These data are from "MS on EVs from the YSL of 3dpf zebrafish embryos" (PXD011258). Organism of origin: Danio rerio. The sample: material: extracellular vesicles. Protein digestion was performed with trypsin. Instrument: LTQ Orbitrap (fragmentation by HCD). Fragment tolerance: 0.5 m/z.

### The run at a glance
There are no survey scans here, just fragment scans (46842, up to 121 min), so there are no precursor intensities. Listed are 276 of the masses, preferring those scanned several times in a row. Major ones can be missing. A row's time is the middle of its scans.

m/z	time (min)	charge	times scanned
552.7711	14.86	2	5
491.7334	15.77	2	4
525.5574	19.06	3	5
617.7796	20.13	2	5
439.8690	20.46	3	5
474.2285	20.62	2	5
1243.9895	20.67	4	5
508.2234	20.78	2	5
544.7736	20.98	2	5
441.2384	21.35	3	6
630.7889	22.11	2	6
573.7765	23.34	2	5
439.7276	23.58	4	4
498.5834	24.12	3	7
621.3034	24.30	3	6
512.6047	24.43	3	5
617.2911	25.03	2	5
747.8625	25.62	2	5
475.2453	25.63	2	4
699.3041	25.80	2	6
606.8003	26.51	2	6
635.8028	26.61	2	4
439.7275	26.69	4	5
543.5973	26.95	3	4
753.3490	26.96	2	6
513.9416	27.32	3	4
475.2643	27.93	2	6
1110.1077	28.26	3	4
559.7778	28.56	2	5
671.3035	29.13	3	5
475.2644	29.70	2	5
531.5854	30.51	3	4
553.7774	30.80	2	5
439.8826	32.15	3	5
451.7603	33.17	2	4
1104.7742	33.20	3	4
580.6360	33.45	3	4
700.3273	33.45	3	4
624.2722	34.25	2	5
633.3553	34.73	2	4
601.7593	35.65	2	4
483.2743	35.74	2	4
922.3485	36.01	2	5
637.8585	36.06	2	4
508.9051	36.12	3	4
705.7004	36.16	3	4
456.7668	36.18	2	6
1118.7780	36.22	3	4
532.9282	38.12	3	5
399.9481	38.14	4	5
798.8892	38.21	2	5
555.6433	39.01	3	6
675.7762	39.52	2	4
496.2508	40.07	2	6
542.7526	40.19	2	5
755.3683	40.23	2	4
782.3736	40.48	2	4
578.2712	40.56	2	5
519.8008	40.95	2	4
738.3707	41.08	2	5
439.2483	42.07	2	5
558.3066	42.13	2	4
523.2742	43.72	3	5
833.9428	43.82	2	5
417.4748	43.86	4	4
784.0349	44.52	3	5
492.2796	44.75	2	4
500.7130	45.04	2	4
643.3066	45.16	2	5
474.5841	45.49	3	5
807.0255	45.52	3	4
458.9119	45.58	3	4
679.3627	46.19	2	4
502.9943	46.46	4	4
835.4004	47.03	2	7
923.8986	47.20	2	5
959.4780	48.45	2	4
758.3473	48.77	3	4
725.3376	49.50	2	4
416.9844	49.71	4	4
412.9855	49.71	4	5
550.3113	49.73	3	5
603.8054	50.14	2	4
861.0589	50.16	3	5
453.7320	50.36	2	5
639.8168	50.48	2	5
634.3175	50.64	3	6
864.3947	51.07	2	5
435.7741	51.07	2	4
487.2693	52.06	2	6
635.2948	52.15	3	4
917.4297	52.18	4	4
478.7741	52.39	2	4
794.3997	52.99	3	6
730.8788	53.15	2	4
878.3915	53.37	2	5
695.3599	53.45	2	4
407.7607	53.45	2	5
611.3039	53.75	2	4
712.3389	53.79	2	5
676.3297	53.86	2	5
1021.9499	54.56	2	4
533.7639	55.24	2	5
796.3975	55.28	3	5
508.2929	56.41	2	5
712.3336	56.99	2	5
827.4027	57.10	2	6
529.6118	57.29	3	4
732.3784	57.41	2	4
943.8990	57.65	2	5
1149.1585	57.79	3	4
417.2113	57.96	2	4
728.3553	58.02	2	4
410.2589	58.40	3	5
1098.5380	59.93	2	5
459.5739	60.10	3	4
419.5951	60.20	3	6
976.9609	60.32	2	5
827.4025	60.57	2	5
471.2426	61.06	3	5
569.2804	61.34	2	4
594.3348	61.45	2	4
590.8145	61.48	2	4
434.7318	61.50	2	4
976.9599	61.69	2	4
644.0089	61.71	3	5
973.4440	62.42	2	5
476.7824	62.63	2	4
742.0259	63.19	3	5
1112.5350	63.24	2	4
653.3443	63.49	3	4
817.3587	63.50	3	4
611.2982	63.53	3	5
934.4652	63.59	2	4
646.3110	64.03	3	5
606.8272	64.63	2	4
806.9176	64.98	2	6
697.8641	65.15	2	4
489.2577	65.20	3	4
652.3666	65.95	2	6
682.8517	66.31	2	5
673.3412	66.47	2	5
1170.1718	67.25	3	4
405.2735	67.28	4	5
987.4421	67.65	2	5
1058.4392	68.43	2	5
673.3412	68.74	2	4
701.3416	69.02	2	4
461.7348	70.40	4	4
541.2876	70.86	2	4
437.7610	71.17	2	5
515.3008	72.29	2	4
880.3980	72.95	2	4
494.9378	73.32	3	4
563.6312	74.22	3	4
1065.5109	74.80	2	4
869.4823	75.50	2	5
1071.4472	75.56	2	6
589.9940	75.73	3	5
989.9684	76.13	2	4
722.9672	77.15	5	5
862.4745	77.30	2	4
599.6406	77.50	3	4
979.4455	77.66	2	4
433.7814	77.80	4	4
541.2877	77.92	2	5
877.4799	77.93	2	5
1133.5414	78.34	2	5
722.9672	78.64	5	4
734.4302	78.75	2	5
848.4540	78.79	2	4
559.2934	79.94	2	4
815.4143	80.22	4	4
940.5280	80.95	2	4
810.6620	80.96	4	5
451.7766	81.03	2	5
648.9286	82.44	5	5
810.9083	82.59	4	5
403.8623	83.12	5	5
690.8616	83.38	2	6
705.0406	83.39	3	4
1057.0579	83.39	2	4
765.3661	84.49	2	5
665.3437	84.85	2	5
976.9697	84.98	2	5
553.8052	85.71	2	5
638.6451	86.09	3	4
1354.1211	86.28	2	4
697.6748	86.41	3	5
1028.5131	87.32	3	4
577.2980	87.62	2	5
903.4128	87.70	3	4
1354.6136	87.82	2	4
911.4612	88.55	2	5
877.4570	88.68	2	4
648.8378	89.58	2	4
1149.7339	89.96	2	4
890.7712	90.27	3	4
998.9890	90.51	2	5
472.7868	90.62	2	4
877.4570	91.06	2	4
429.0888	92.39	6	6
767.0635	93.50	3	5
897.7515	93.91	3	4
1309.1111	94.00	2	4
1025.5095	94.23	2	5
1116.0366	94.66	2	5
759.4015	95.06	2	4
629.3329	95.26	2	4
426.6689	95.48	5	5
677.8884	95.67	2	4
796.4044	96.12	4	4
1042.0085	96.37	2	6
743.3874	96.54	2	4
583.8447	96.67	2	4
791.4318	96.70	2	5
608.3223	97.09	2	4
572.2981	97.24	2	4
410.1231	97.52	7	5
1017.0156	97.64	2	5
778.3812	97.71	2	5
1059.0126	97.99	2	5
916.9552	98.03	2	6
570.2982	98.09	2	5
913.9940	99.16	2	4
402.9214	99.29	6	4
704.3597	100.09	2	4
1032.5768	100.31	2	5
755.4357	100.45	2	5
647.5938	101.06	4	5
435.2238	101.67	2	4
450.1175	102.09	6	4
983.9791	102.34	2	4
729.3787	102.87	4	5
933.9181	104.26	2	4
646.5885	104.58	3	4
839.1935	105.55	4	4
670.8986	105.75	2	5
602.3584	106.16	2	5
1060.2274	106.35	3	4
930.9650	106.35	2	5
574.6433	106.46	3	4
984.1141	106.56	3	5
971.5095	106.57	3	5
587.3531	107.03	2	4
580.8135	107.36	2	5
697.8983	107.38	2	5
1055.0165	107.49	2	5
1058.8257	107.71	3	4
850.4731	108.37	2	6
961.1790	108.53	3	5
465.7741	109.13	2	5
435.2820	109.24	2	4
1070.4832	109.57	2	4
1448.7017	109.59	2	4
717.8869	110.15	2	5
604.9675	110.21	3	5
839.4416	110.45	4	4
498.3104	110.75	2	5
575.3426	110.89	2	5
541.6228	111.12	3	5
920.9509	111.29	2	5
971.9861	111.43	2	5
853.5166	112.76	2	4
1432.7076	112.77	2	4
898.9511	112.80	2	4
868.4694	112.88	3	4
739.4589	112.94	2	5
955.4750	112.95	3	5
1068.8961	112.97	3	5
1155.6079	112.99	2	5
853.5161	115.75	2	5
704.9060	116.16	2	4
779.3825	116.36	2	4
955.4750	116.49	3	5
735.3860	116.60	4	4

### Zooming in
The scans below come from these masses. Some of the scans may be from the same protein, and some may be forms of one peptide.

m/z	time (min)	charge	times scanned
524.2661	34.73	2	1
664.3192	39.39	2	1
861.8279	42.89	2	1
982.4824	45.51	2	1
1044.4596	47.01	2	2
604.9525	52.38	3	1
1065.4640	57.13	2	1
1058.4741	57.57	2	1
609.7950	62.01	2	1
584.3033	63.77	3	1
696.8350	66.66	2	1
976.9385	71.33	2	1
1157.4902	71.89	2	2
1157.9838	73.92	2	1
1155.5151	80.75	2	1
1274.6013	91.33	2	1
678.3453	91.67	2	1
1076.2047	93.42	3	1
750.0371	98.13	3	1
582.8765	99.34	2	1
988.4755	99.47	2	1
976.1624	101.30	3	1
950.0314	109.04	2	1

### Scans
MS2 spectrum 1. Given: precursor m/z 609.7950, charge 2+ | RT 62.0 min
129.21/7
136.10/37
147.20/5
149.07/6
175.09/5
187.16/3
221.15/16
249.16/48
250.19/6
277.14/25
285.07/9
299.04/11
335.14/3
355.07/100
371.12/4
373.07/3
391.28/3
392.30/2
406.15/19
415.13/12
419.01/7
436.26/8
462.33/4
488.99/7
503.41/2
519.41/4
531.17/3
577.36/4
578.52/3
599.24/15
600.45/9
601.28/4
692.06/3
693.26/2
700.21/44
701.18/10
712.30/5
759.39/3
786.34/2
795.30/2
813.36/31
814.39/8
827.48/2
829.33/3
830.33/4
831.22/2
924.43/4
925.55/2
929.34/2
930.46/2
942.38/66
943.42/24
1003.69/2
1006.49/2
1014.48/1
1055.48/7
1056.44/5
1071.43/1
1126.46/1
Matched peaks:
175.09: y1
335.14: y2
436.26: y3
599.24: y4
700.21: y5
813.36: y6
942.38: y7
1055.48: y8
277.14: b2
406.15: b3
795.30: y6-H2O
924.43: y7-H2O
249.16: a2
701.18: y5 isotope
814.39: y6 isotope
925.55: y7-H2O isotope
943.42: y7 isotope
1056.44: y8 isotope
Candidates:
1. YLEITYTC[Carbamidomethyl]R (confidence 99%)
From: Uncharacterized protein LOC571939 precursor (LRBL, A7MBZ3)

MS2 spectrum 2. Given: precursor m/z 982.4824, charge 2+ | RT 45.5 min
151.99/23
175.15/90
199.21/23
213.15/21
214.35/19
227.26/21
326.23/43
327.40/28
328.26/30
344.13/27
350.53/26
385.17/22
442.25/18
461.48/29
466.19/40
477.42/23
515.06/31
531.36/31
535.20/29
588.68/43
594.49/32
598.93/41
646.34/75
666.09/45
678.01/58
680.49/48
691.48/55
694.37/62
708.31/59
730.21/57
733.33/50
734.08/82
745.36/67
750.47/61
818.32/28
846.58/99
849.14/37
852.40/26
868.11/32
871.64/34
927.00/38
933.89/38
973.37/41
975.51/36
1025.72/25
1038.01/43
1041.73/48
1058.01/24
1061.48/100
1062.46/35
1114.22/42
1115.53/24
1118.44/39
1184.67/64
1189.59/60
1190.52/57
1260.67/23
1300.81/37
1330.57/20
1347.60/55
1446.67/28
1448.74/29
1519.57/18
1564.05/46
Matched peaks:
175.15: y1
531.36: y4
646.34: y5
745.36: y6
846.58: y7
1061.48: y9
1189.59: y10
1260.67: y11
1347.60: y12
1448.74: y13
213.15: b2
1118.44: b11
385.17: y3-NH3
1330.57: y12-NH3
973.37: precursor-H2O++
1062.46: y9 isotope
1190.52: y10 isotope
Candidates:
1. LVSESTSAQSQTVDENLR (confidence 99%)
From: Protein tweety homolog (ttyh3a, A0A8M3AY88)

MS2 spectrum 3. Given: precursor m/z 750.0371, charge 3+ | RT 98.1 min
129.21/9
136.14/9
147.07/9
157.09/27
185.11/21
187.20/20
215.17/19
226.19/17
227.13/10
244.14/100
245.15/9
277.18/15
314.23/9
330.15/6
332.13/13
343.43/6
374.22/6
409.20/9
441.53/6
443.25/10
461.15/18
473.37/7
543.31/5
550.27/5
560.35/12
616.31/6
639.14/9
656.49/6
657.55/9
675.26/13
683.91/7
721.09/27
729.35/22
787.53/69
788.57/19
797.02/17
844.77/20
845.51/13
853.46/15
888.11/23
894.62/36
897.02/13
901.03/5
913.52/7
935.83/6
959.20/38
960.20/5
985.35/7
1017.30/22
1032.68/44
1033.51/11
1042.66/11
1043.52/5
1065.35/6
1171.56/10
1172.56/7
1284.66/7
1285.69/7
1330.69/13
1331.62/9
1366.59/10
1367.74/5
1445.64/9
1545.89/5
Matched peaks:
147.07: y1
244.14: y2
543.31: y5
656.49: y6
787.53: y13++
894.62: y15++
959.20: y16++
1032.68: y17++
721.09: y18+++
185.11: b2
332.13: b3
461.15: b4
560.35: b5
675.26: b6
1366.59: b11
683.91: b11++
797.02: b13++
853.46: b14++
897.02: b15++
226.19: y2-H2O
443.25: b4-H2O
1445.64: b12-H2O
888.11: b15-H2O++
1042.66: b18-H2O++
157.09: a2
136.14: Y immonium
1367.74: b11 isotope
Candidates:
1. SPFEVDPDRC[Carbamidomethyl]YPEISLVPK (confidence 99%)
From: Uncharacterized protein LOC571939 precursor (LRBL, A7MBZ3)

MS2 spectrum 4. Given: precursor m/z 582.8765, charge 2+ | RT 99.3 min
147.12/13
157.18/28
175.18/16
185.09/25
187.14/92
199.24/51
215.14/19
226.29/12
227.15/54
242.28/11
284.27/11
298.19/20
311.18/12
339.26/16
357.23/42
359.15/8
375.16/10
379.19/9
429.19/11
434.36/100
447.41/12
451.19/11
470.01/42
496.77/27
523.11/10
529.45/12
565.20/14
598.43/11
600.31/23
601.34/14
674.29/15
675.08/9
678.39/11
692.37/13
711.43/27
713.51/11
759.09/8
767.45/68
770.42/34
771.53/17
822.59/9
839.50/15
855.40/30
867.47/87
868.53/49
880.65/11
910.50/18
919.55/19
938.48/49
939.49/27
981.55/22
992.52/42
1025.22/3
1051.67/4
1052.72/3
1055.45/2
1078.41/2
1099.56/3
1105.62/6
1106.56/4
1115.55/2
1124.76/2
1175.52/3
Matched peaks:
175.18: y1
600.31: y5
713.51: y6
357.23: y6++
770.42: y7
867.47: y8
434.36: y8++
938.48: y9
470.01: y9++
1051.67: y10
227.15: b2
298.19: b3
565.20: b6
199.24: a2
771.53: y7 isotope
868.53: y8 isotope
939.49: y9 isotope
1052.72: y10 isotope
Candidates:
1. LIAPGLALQLR (confidence 99%)
From: Sushi repeat-containing protein SRPX precursor (srpx, Q58ED3)

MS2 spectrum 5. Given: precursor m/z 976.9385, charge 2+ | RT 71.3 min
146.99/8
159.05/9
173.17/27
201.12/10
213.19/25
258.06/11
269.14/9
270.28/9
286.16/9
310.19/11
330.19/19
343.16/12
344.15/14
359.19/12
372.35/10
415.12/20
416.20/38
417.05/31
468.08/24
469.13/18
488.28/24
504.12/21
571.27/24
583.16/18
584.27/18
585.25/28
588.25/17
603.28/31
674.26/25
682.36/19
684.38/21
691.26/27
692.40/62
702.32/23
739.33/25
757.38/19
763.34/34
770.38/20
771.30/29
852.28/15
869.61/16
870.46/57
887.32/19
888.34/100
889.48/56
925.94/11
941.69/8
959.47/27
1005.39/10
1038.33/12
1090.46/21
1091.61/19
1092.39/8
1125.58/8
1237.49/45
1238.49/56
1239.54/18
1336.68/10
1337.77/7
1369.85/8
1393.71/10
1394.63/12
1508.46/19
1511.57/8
Matched peaks:
146.99: y1
310.19: y2
468.08: y4
888.34: y7
1090.46: y9
1237.49: y10
1336.68: y11
1393.71: y12
201.12: b2
359.19: b4
270.28: b3-H2O
173.17: a2
889.48: y7 isotope
1337.77: y11 isotope
Candidates:
1. SISASNGVFSDPC[Carbamidomethyl]YGTYK (confidence 99%)
From: L-rhamnose-binding lectin CSL3 (si:dkeyp-46h3.6, A3KQ75)

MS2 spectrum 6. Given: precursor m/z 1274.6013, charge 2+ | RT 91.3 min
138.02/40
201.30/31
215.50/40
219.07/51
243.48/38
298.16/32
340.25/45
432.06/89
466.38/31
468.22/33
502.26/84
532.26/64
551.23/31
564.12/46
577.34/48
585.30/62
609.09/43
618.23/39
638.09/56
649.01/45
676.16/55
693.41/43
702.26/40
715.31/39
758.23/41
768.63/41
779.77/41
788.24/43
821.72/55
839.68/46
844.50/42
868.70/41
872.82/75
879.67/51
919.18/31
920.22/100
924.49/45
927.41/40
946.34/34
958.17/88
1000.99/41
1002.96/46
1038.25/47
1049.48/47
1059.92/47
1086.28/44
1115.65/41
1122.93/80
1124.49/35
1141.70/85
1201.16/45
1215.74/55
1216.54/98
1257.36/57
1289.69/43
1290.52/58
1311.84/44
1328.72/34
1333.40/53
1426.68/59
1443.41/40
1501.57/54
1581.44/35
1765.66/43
Matched peaks: nothing assigned
Candidates: no reliable match

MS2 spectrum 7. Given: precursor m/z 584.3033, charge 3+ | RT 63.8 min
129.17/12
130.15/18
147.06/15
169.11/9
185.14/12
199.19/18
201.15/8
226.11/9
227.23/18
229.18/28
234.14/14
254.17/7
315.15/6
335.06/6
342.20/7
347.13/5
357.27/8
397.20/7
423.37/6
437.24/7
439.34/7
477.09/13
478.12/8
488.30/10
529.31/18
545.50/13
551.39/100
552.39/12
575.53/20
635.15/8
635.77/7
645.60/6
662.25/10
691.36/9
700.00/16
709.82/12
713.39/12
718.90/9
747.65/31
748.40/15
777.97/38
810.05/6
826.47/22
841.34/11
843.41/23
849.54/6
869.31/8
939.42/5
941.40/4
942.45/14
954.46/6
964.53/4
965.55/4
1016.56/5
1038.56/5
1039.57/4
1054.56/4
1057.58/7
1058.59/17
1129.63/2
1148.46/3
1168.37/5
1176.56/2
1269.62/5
Matched peaks:
147.06: y1
234.14: y2
477.09: y4
713.39: y6
357.27: y6++
841.34: y7
954.46: y8
1269.62: y11
635.15: y11++
700.00: y12++
777.97: y14++
826.47: y15++
551.39: y15+++
254.17: b3
1038.56: b10
169.11: a2
226.11: a3
Candidates:
1. VPGVETDVLQHVNESK (confidence 99%)
From: carnitine O-palmitoyltransferase (cpt1ab, A0A8M9PR97)

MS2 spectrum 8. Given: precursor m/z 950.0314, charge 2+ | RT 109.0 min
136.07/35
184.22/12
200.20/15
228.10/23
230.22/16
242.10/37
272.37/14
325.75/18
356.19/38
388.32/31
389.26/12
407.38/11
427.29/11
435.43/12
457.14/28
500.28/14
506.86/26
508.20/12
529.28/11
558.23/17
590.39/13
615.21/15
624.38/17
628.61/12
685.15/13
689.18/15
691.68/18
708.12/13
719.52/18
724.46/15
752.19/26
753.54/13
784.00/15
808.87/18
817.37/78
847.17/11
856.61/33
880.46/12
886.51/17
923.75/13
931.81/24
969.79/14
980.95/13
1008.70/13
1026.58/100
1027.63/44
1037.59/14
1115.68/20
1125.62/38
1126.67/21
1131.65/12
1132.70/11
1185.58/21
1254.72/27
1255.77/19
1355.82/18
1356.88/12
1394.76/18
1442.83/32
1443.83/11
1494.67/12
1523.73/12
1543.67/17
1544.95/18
Matched peaks:
388.32: y3
856.61: y7
1026.58: y9
1125.62: y10
1254.72: y11
1355.82: y12
1442.83: y13
228.10: b2
356.19: b3
457.14: b4
1394.76: b13-H2O
200.20: a2
1027.63: y9 isotope
1126.67: y10 isotope
1255.77: y11 isotope
1356.88: y12 isotope
1443.83: y13 isotope
Candidates:
1. NLQTSTEVGLIQQVLQK (confidence 99%)
From: Neurobeachin (nbeaa, E7EZD1)

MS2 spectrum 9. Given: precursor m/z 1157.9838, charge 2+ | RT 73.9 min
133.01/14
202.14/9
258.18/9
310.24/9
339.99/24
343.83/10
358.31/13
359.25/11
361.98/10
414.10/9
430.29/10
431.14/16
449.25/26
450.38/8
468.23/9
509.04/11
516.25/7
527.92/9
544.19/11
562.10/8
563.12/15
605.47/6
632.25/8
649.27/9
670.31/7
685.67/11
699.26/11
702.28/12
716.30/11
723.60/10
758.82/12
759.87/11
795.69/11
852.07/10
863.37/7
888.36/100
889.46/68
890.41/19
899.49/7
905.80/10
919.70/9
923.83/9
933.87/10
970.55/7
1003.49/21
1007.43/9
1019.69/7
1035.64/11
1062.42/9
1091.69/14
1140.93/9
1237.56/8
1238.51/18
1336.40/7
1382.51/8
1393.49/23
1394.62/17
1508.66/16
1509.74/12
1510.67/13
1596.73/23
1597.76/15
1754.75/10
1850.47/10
Against scan 5, this peptide measures about 362.09 Da heavier. Recurring here: that scan's y2, y4, y7, y10, y11 and y12.
Matched peaks:
310.24: y2
468.23: y4
888.36: y7
1003.49: y8
1237.56: y10
1336.40: y11
1393.49: y12
1508.66: y13
933.87: y17++
202.14: b2
361.98: b3
449.25: b4
562.10: b5
649.27: b6
431.14: b4-H2O
544.19: b5-H2O
632.25: b6-NH3
702.28: b7-H2O
889.46: y7 isotope
1394.62: y12 isotope
1509.74: y13 isotope
Candidates:
1. NSC[Carbamidomethyl]SISASN[Deamidated]GVFSDPC[Carbamidomethyl]YGTYK (confidence 80%)
From: L-rhamnose-binding lectin CSL3 (si:dkeyp-46h3.6, A3KQ75), if the peptide is right

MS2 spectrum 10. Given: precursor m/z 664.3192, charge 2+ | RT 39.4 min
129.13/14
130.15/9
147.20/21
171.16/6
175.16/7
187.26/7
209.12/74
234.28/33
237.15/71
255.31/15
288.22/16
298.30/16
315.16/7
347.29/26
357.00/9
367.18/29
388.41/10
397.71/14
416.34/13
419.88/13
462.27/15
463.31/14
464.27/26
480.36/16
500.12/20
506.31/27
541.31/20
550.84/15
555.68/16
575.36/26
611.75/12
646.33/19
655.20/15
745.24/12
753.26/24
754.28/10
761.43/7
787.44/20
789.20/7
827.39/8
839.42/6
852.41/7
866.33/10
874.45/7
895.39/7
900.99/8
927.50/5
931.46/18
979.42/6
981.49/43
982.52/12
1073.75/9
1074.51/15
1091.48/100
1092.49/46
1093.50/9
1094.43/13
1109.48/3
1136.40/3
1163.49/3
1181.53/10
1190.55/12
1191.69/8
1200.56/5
Matched peaks:
147.20: y1
234.28: y2
347.29: y3
462.27: y4
575.36: y5
787.44: y7
874.45: y8
931.46: y9
1091.48: y10
1190.55: y11
237.15: b2
541.31: b5
753.26: b7
866.33: b8
981.49: b9
1094.43: b10
1181.53: b11
129.13: y1-H2O
1074.51: y10-NH3
1163.49: b11-H2O
209.12: a2
655.20: precursor-H2O++
754.28: b7 isotope
982.52: b9 isotope
1092.49: y10 isotope
1191.69: y11 isotope
Candidates:
1. HVC[Carbamidomethyl]GSPDIDLSK (confidence 99%)
From: ADP-dependent glucokinase (adpgk2, E7F6M4)

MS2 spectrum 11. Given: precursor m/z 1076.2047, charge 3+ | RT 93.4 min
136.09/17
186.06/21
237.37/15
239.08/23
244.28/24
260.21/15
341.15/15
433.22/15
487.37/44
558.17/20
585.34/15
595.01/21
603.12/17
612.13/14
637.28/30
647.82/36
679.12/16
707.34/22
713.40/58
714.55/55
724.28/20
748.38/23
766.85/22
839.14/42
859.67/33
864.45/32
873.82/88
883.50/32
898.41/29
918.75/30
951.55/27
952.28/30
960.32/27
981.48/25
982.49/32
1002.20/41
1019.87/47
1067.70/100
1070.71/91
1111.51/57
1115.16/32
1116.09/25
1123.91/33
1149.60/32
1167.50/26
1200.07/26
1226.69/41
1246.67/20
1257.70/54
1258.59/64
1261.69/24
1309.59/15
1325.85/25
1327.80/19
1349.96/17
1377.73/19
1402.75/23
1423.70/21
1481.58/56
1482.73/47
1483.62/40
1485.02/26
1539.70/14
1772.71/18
Matched peaks:
260.21: y2
487.37: y4
244.28: y4++
713.40: y6
1111.51: y10
1325.85: y12
637.28: b6
1481.58: b13
951.55: b17++
1002.20: b18++
1115.16: b20++
1200.07: b22++
1257.70: b23++
952.28: b26+++
981.48: y9-NH3
864.45: y23+++ or y16-H2O++
873.82: y16++ or b16-H2O++
136.09: Y immonium
1482.73: b13 isotope
Candidates:
1. TAVIDHHNYDISDPGEHTLIVADPENLLK (confidence 90%)
From: Dolichyl-diphosphooligosaccharide--protein glycosyltransferase 48 kDa subunit (ddost, Q6NYS8)

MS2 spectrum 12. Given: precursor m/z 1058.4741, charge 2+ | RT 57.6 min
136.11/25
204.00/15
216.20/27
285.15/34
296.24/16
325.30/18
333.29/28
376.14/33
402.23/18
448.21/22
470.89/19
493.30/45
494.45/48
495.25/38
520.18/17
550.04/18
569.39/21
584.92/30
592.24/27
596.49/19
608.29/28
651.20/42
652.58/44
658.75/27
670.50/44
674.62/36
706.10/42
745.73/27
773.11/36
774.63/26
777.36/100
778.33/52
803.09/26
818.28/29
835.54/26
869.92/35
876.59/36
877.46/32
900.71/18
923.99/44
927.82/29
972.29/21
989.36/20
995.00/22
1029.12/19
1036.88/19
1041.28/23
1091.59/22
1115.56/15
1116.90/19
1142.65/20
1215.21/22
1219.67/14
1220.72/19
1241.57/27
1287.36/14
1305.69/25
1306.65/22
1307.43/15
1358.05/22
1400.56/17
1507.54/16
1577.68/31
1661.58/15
Matched peaks:
204.00: y2
333.29: y3
493.30: y4
706.10: y6
777.36: y7
876.59: y8
989.36: y9
1305.69: y12
1577.68: y15
216.20: b2
376.14: b3
1507.54: b14-NH3
592.24: y5 or b5-H2O
136.11: Y immonium
778.33: y7 isotope
1306.65: y12 isotope
Candidates:
1. TNC[Carbamidomethyl]YASNSQTLVANVC[Carbamidomethyl]EGK (confidence 99%)
From: L-rhamnose-binding lectin CSL3 (si:dkeyp-46h3.6, A3KQ75)

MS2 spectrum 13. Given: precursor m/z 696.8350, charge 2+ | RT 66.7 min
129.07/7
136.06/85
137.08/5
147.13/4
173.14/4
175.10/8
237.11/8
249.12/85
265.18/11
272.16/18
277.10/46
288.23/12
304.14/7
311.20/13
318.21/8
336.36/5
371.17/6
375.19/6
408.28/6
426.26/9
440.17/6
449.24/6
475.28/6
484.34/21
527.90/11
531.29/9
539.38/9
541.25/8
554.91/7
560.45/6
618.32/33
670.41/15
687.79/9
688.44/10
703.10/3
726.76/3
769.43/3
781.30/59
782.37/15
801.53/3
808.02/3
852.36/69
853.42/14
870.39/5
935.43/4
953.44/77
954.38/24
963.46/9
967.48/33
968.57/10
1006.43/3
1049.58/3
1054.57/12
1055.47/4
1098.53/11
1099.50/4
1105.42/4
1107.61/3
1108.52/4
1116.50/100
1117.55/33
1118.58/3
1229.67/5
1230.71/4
Matched peaks:
175.10: y1
272.16: y2
371.17: y3
531.29: y4
618.32: y5
781.30: y6
852.36: y7
953.44: y8
1116.50: y9
1229.67: y10
277.10: b2
440.17: b3
541.25: b4
935.43: y8-H2O
1098.53: y9-H2O
249.12: a2
687.79: precursor-H2O++
782.37: y6 isotope
853.42: y7 isotope
954.38: y8 isotope
1117.55: y9 isotope
1230.71: y10 isotope
Candidates:
1. YLYTAYSC[Carbamidomethyl]VPR (confidence 99%)
From: L-rhamnose-binding lectin CSL3 (si:dkeyp-46h3.6, A3KQ75)

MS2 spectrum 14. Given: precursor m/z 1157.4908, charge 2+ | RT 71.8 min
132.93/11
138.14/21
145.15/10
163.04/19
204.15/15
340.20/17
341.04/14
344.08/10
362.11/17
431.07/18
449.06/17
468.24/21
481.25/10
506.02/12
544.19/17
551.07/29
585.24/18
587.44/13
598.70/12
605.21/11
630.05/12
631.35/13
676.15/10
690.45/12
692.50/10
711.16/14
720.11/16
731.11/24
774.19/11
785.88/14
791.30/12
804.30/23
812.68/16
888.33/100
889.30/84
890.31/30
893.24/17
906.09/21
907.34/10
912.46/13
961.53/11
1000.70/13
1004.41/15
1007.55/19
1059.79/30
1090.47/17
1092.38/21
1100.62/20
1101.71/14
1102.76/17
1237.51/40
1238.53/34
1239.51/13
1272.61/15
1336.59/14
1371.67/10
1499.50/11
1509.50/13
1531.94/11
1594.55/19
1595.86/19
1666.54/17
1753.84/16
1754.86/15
Against scan 5, the neutral mass is about 361.10 Da heavier. Recurring here: that scan's y4, y7, y9, y10 and y11.
Matched peaks:
468.24: y4
631.35: y5
791.30: y6
888.33: y7
1090.47: y9
1237.51: y10
1336.59: y11
1594.55: y14
1100.62: y20++
362.11: b3
449.06: b4
774.19: y6-NH3
344.08: b3-H2O
431.07: b4-H2O
544.19: b5-H2O
1666.54: b16-NH3
1238.53: y10 isotope
Candidates:
1. NSC[Carbamidomethyl]SISASNGVFSDPC[Carbamidomethyl]YGTYK (confidence 99%)
From: L-rhamnose-binding lectin CSL3 (si:dkeyp-46h3.6, A3KQ75)

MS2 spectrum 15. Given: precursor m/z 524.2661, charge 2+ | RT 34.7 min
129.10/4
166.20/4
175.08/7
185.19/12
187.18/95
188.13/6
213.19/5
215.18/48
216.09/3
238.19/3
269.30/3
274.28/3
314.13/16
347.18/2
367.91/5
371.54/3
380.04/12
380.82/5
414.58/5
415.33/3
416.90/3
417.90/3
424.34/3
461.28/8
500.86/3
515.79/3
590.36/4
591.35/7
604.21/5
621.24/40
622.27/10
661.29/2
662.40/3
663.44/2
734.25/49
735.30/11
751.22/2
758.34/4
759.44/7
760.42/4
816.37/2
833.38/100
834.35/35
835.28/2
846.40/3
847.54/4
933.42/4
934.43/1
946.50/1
Matched peaks:
175.08: y1
347.18: y3
461.28: y4
621.24: y5
734.25: y6
833.38: y7
946.50: y8
215.18: b2
314.13: b3
758.34: b7
604.21: y5-NH3
816.37: y7-NH3
187.18: a2
622.27: y5 isotope
735.30: y6 isotope
834.35: y7 isotope
Candidates:
1. TIVIC[Carbamidomethyl]NGDR (confidence 99%)
From: a variant or close relative of L-rhamnose-binding lectin CSL3 (si:dkeyp-46h3.6, A3KQ75)

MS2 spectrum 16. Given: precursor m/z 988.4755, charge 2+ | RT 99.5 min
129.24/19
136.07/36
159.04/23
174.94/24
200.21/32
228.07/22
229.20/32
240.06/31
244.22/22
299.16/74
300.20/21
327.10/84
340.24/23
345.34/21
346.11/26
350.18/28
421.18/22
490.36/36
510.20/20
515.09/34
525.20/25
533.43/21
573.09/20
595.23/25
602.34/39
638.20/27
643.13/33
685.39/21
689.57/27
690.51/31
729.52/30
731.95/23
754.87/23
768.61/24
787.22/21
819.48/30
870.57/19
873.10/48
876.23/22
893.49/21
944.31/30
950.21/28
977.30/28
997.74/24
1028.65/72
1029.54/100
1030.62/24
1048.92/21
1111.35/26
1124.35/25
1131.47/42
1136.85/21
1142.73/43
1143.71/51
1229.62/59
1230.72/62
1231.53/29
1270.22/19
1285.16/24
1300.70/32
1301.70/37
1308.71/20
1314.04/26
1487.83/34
Matched peaks:
244.22: y2
345.34: y3
602.34: y6
689.57: y7
1028.65: y10
1142.73: y11
1229.62: y12
1300.70: y13
327.10: b2
490.36: b3
129.24: y1-H2O
299.16: a2
515.09: y5 or y10++
159.04: W immonium
Candidates:
1. YYYWASNPLESSGITPK (confidence 99%)
From: Neurobeachin (nbeaa, E7EZD1)

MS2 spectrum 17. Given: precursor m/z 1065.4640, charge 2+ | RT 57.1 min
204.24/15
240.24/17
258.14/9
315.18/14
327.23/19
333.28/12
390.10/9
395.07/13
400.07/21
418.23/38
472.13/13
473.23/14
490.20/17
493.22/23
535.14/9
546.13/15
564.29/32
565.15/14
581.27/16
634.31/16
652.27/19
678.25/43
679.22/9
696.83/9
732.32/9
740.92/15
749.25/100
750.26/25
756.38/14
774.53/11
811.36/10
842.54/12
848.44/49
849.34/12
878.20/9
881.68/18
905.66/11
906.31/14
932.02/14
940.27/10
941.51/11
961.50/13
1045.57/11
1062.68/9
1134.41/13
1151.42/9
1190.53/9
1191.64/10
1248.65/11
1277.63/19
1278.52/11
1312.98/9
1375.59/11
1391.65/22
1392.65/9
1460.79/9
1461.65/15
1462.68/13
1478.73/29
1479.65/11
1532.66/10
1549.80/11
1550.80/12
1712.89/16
Matched peaks:
204.24: y2
333.28: y3
493.22: y4
564.29: y5
678.25: y6
749.25: y7
848.44: y8
961.50: y9
1062.68: y10
1190.53: y11
1277.63: y12
1391.65: y13
1478.73: y14
1549.80: y15
1712.89: y16
258.14: b2
418.23: b3
581.27: b4
652.27: b5
940.27: b8
315.18: y3-H2O
732.32: y7-NH3
1045.57: y10-NH3
400.07: b3-H2O
634.31: b5-H2O
1151.42: b10-H2O
390.10: a3
565.15: y5 isotope
679.22: y6 isotope
750.26: y7 isotope
849.34: y8 isotope
1278.52: y12 isotope
1392.65: y13 isotope
1479.65: y14 isotope
1550.80: y15 isotope
Candidates:
1. [Acetyl]-TNC[Carbamidomethyl]YASNSQTLVANAC[Carbamidomethyl]EGK (confidence 85%)
From: a variant or close relative of L-rhamnose-binding lectin CSL3 (si:dkeyp-46h3.6, A3KQ75)

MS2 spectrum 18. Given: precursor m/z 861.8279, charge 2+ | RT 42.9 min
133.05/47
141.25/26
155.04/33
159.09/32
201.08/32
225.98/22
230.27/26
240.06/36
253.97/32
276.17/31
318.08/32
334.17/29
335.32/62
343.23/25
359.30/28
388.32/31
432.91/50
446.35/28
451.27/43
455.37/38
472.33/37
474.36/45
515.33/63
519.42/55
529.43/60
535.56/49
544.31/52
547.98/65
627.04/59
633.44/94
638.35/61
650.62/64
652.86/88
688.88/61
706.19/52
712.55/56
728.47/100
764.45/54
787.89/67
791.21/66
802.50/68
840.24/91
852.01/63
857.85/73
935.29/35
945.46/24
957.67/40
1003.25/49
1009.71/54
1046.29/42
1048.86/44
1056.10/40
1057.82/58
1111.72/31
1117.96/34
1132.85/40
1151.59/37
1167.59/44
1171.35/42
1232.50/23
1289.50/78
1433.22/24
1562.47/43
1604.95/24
Matched peaks:
451.27: y3
840.24: y7
1003.25: y8
1232.50: y10
1289.50: y11
1562.47: y14
276.17: b2
133.05: a1
Candidates:
1. C[Carbamidomethyl]DSAGDNYGATC[Carbamidomethyl]EFR (confidence 99%)
From: Sushi repeat-containing protein SRPX precursor (srpx, Q58ED3)

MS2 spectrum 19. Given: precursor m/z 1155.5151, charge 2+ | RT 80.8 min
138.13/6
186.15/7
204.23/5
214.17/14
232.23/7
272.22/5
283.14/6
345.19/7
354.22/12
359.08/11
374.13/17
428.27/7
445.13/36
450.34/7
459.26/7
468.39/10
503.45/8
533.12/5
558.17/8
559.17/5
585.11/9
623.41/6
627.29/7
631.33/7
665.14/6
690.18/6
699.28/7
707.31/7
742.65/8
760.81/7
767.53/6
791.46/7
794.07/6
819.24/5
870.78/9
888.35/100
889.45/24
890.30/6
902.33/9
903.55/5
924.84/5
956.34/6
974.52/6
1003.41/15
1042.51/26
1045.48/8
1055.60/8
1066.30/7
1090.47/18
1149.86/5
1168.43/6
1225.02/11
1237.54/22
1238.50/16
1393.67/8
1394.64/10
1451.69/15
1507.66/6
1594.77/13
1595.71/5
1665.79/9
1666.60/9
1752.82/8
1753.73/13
Matched peaks:
468.39: y4
631.33: y5
791.46: y6
888.35: y7
1003.41: y8
1090.47: y9
1237.54: y10
1393.67: y12
1507.66: y13
1594.77: y14
1665.79: y15
1752.82: y16
214.17: b2
374.13: b3
445.13: b4
558.17: b5
974.52: b10
450.34: y4-H2O
428.27: b4-NH3
627.29: b6-H2O
699.28: b7-NH3
956.34: b10-H2O
1055.60: b11-H2O
186.15: a2
1045.48: a11
1394.64: a14
1238.50: y10 isotope
1595.71: y14 isotope
1666.60: y15 isotope
Candidates:
1. NVC[Carbamidomethyl]AISASNGVFSDPC[Carbamidomethyl]YGTYK (confidence 99%)
From: a variant or close relative of L-rhamnose-binding lectin CSL3 (si:dkeyp-46h3.6, A3KQ75)

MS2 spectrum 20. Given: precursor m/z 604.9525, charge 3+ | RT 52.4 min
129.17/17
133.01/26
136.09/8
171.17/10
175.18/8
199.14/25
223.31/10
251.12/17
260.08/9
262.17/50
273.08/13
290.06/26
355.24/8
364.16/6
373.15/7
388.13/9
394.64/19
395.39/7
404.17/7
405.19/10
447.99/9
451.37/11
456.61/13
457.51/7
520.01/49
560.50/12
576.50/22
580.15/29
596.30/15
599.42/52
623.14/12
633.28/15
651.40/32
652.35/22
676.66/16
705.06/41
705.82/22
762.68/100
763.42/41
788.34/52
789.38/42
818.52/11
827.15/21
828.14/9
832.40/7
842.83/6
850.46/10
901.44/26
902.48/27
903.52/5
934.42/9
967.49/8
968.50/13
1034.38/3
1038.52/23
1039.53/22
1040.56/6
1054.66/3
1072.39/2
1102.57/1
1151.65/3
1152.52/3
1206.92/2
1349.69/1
Matched peaks:
175.18: y1
580.15: y5
651.40: y6
788.34: y7
394.64: y7++
901.44: y8
451.37: y8++
1038.52: y9
520.01: y9++
1151.65: y10
576.50: y10++
676.66: y12++
705.06: y13++
762.68: y14++
827.15: y15++
290.06: b2
405.19: b3
456.61: b8++
273.08: b2-NH3
133.01: a1
262.17: a2
633.28: y6-H2O or y11++
136.09: Y immonium
Candidates:
1. C[Carbamidomethyl]EDGSLIHIHAANYGR (confidence 99%)
From: L-rhamnose-binding lectin CSL3 (si:dkeyp-46h3.6, A3KQ75)

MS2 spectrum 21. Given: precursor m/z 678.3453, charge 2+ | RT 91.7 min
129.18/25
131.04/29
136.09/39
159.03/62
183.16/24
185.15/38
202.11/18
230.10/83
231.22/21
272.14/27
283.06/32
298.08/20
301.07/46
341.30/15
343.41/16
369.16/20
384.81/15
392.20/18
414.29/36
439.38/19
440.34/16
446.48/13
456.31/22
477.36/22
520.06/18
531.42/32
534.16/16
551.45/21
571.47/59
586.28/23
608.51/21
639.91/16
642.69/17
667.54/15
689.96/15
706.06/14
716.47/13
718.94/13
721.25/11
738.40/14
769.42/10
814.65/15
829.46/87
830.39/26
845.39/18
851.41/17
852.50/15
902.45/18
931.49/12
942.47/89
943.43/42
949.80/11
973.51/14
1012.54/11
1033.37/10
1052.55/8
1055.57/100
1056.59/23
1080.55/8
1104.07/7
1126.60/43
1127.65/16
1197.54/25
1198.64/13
Matched peaks:
586.28: y4
829.46: y6
942.47: y7
1055.57: y8
1126.60: y9
1197.54: y10
159.03: b2
230.10: b3
301.07: b4
414.29: b5
1080.55: b10
129.18: y1-H2O
283.06: b4-H2O
131.04: a2
202.11: a3
1052.55: a10
136.09: Y immonium
830.39: y6 isotope
943.43: y7 isotope
1056.59: y8 isotope
1127.65: y9 isotope
1198.64: y10 isotope
Candidates:
1. SAAALLDQFYEK (confidence 99%)
From: Sushi repeat-containing protein SRPX precursor (srpx, Q58ED3)

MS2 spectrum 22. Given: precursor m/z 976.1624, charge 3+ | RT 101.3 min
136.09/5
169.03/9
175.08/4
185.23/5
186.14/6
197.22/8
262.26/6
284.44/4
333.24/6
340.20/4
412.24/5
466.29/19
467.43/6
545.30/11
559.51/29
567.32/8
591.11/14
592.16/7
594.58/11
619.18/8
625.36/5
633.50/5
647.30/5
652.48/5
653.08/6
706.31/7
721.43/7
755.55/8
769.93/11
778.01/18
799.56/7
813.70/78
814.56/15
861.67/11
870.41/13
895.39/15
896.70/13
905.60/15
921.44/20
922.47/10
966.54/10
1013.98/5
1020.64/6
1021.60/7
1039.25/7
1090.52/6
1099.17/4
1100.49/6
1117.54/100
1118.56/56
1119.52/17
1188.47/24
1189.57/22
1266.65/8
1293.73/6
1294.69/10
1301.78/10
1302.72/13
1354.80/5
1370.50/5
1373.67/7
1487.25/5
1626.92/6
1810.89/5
Matched peaks:
175.08: y1
619.18: y5
706.31: y6
921.44: y8
1117.54: y10
559.51: y10++
1188.47: y11
1301.78: y12
466.29: b4
1020.64: b9
591.11: b10++
1293.73: b11
647.30: b11++
778.01: b13++
813.70: b14++
870.41: b15++
905.60: b16++
1100.49: y10-NH3
545.30: b5-H2O
896.70: b16-H2O++
467.43: b4 isotope
922.47: y8 isotope
1189.57: y11 isotope
Candidates:
1. RPVLPQNTNC[Carbamidomethyl]IFNALAPVSQSC[Carbamidomethyl]NGLR (confidence 99%)
From: L-rhamnose-binding lectin CSL3 (si:dkeyp-46h3.6, A3KQ75)

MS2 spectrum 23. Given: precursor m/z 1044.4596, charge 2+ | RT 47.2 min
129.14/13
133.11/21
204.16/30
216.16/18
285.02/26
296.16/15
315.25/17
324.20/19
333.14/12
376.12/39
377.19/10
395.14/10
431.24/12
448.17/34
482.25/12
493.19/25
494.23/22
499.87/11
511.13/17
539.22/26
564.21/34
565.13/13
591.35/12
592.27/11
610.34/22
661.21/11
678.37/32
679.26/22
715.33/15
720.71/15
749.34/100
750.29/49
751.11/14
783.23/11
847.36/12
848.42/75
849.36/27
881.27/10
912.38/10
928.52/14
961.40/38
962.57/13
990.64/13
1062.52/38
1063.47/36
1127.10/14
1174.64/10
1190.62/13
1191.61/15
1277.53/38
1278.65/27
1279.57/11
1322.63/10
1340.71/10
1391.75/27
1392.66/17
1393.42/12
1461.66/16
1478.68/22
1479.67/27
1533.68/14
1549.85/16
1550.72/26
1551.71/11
Relative to scan 17, this peptide measures about 42.01 Da lighter. Shared peaks include scan 17's y8, y9, y10, y11, y12, y13, y14 and y15. Shifted by that mass: that scan's b2 to 216.16, b3 to 376.12, b4 to 539.22, b5 to 610.34.
Matched peaks:
204.16: y2
333.14: y3
493.19: y4
564.21: y5
678.37: y6
749.34: y7
848.42: y8
961.40: y9
1062.52: y10
1190.62: y11
1277.53: y12
1391.75: y13
1478.68: y14
1549.85: y15
216.16: b2
376.12: b3
539.22: b4
610.34: b5
129.14: y1-H2O
315.25: y3-H2O
661.21: y6-NH3
1461.66: y14-NH3
881.27: b8-NH3
1322.63: b12-NH3
511.13: a4
783.23: a7
377.19: b3 isotope
565.13: y5 isotope
750.29: y7 isotope
849.36: y8 isotope
962.57: y9 isotope
1278.65: y12 isotope
Candidates:
1. TNC[Carbamidomethyl]YASNSQTLVANAC[Carbamidomethyl]EGK (confidence 99%)
From: a variant or close relative of L-rhamnose-binding lectin CSL3 (si:dkeyp-46h3.6, A3KQ75)

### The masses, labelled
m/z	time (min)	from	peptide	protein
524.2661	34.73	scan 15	TIVIC[Carbamidomethyl]NGDR	a variant or close relative of si:dkeyp-46h3.6
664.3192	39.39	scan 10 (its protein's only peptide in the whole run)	HVC[Carbamidomethyl]GSPDIDLSK	adpgk2 (rests on one peptide)
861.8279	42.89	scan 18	C[Carbamidomethyl]DSAGDNYGATC[Carbamidomethyl]EFR	srpx
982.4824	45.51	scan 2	LVSESTSAQSQTVDENLR	ttyh3a
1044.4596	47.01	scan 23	TNC[Carbamidomethyl]YASNSQTLVANAC[Carbamidomethyl]EGK	a variant or close relative of si:dkeyp-46h3.6
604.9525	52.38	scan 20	C[Carbamidomethyl]EDGSLIHIHAANYGR	si:dkeyp-46h3.6
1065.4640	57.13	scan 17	[Acetyl]-TNC[Carbamidomethyl]YASNSQTLVANAC[Carbamidomethyl]EGK	a variant or close relative of si:dkeyp-46h3.6
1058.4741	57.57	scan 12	TNC[Carbamidomethyl]YASNSQTLVANVC[Carbamidomethyl]EGK	si:dkeyp-46h3.6
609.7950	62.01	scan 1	YLEITYTC[Carbamidomethyl]R	LRBL
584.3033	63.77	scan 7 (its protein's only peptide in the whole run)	VPGVETDVLQHVNESK	cpt1ab (rests on one peptide)
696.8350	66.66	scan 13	YLYTAYSC[Carbamidomethyl]VPR	si:dkeyp-46h3.6
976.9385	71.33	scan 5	SISASNGVFSDPC[Carbamidomethyl]YGTYK	si:dkeyp-46h3.6
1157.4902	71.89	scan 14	NSC[Carbamidomethyl]SISASNGVFSDPC[Carbamidomethyl]YGTYK	si:dkeyp-46h3.6
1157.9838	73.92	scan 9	NSC[Carbamidomethyl]SISASN[Deamidated]GVFSDPC[Carbamidomethyl]YGTYK (uncertain)	si:dkeyp-46h3.6, if the peptide is right
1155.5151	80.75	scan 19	NVC[Carbamidomethyl]AISASNGVFSDPC[Carbamidomethyl]YGTYK	a variant or close relative of si:dkeyp-46h3.6
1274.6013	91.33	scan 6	unassigned	-
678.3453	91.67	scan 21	SAAALLDQFYEK	srpx
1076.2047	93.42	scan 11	TAVIDHHNYDISDPGEHTLIVADPENLLK	ddost
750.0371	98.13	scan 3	SPFEVDPDRC[Carbamidomethyl]YPEISLVPK	LRBL
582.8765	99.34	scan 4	LIAPGLALQLR	srpx
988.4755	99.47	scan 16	YYYWASNPLESSGITPK	nbeaa
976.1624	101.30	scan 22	RPVLPQNTNC[Carbamidomethyl]IFNALAPVSQSC[Carbamidomethyl]NGLR	si:dkeyp-46h3.6
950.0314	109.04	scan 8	NLQTSTEVGLIQQVLQK	nbeaa

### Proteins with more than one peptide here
- Scans 1 and 3: 2 peptides of Uncharacterized protein LOC571939 precursor (LRBL, A7MBZ3). These scans cover residues 66-84 and 206-214 of its 219 residues.
- Scans 4, 18 and 21: 3 peptides of Sushi repeat-containing protein SRPX precursor (srpx, Q58ED3). These scans cover residues 261-275, 314-325 and 380-390 of its 448 residues.
- Scans 5, 12, 13, 14, 15, 17, 19, 20, 22 and 23: 9 peptides of L-rhamnose-binding lectin CSL3 (si:dkeyp-46h3.6, A3KQ75) or of its close relatives. Scan 9 may belong here too.
- Scans 8 and 16: 2 peptides of Neurobeachin (nbeaa, E7EZD1). These scans cover residues 146-162 and 645-661 of its 2998 residues.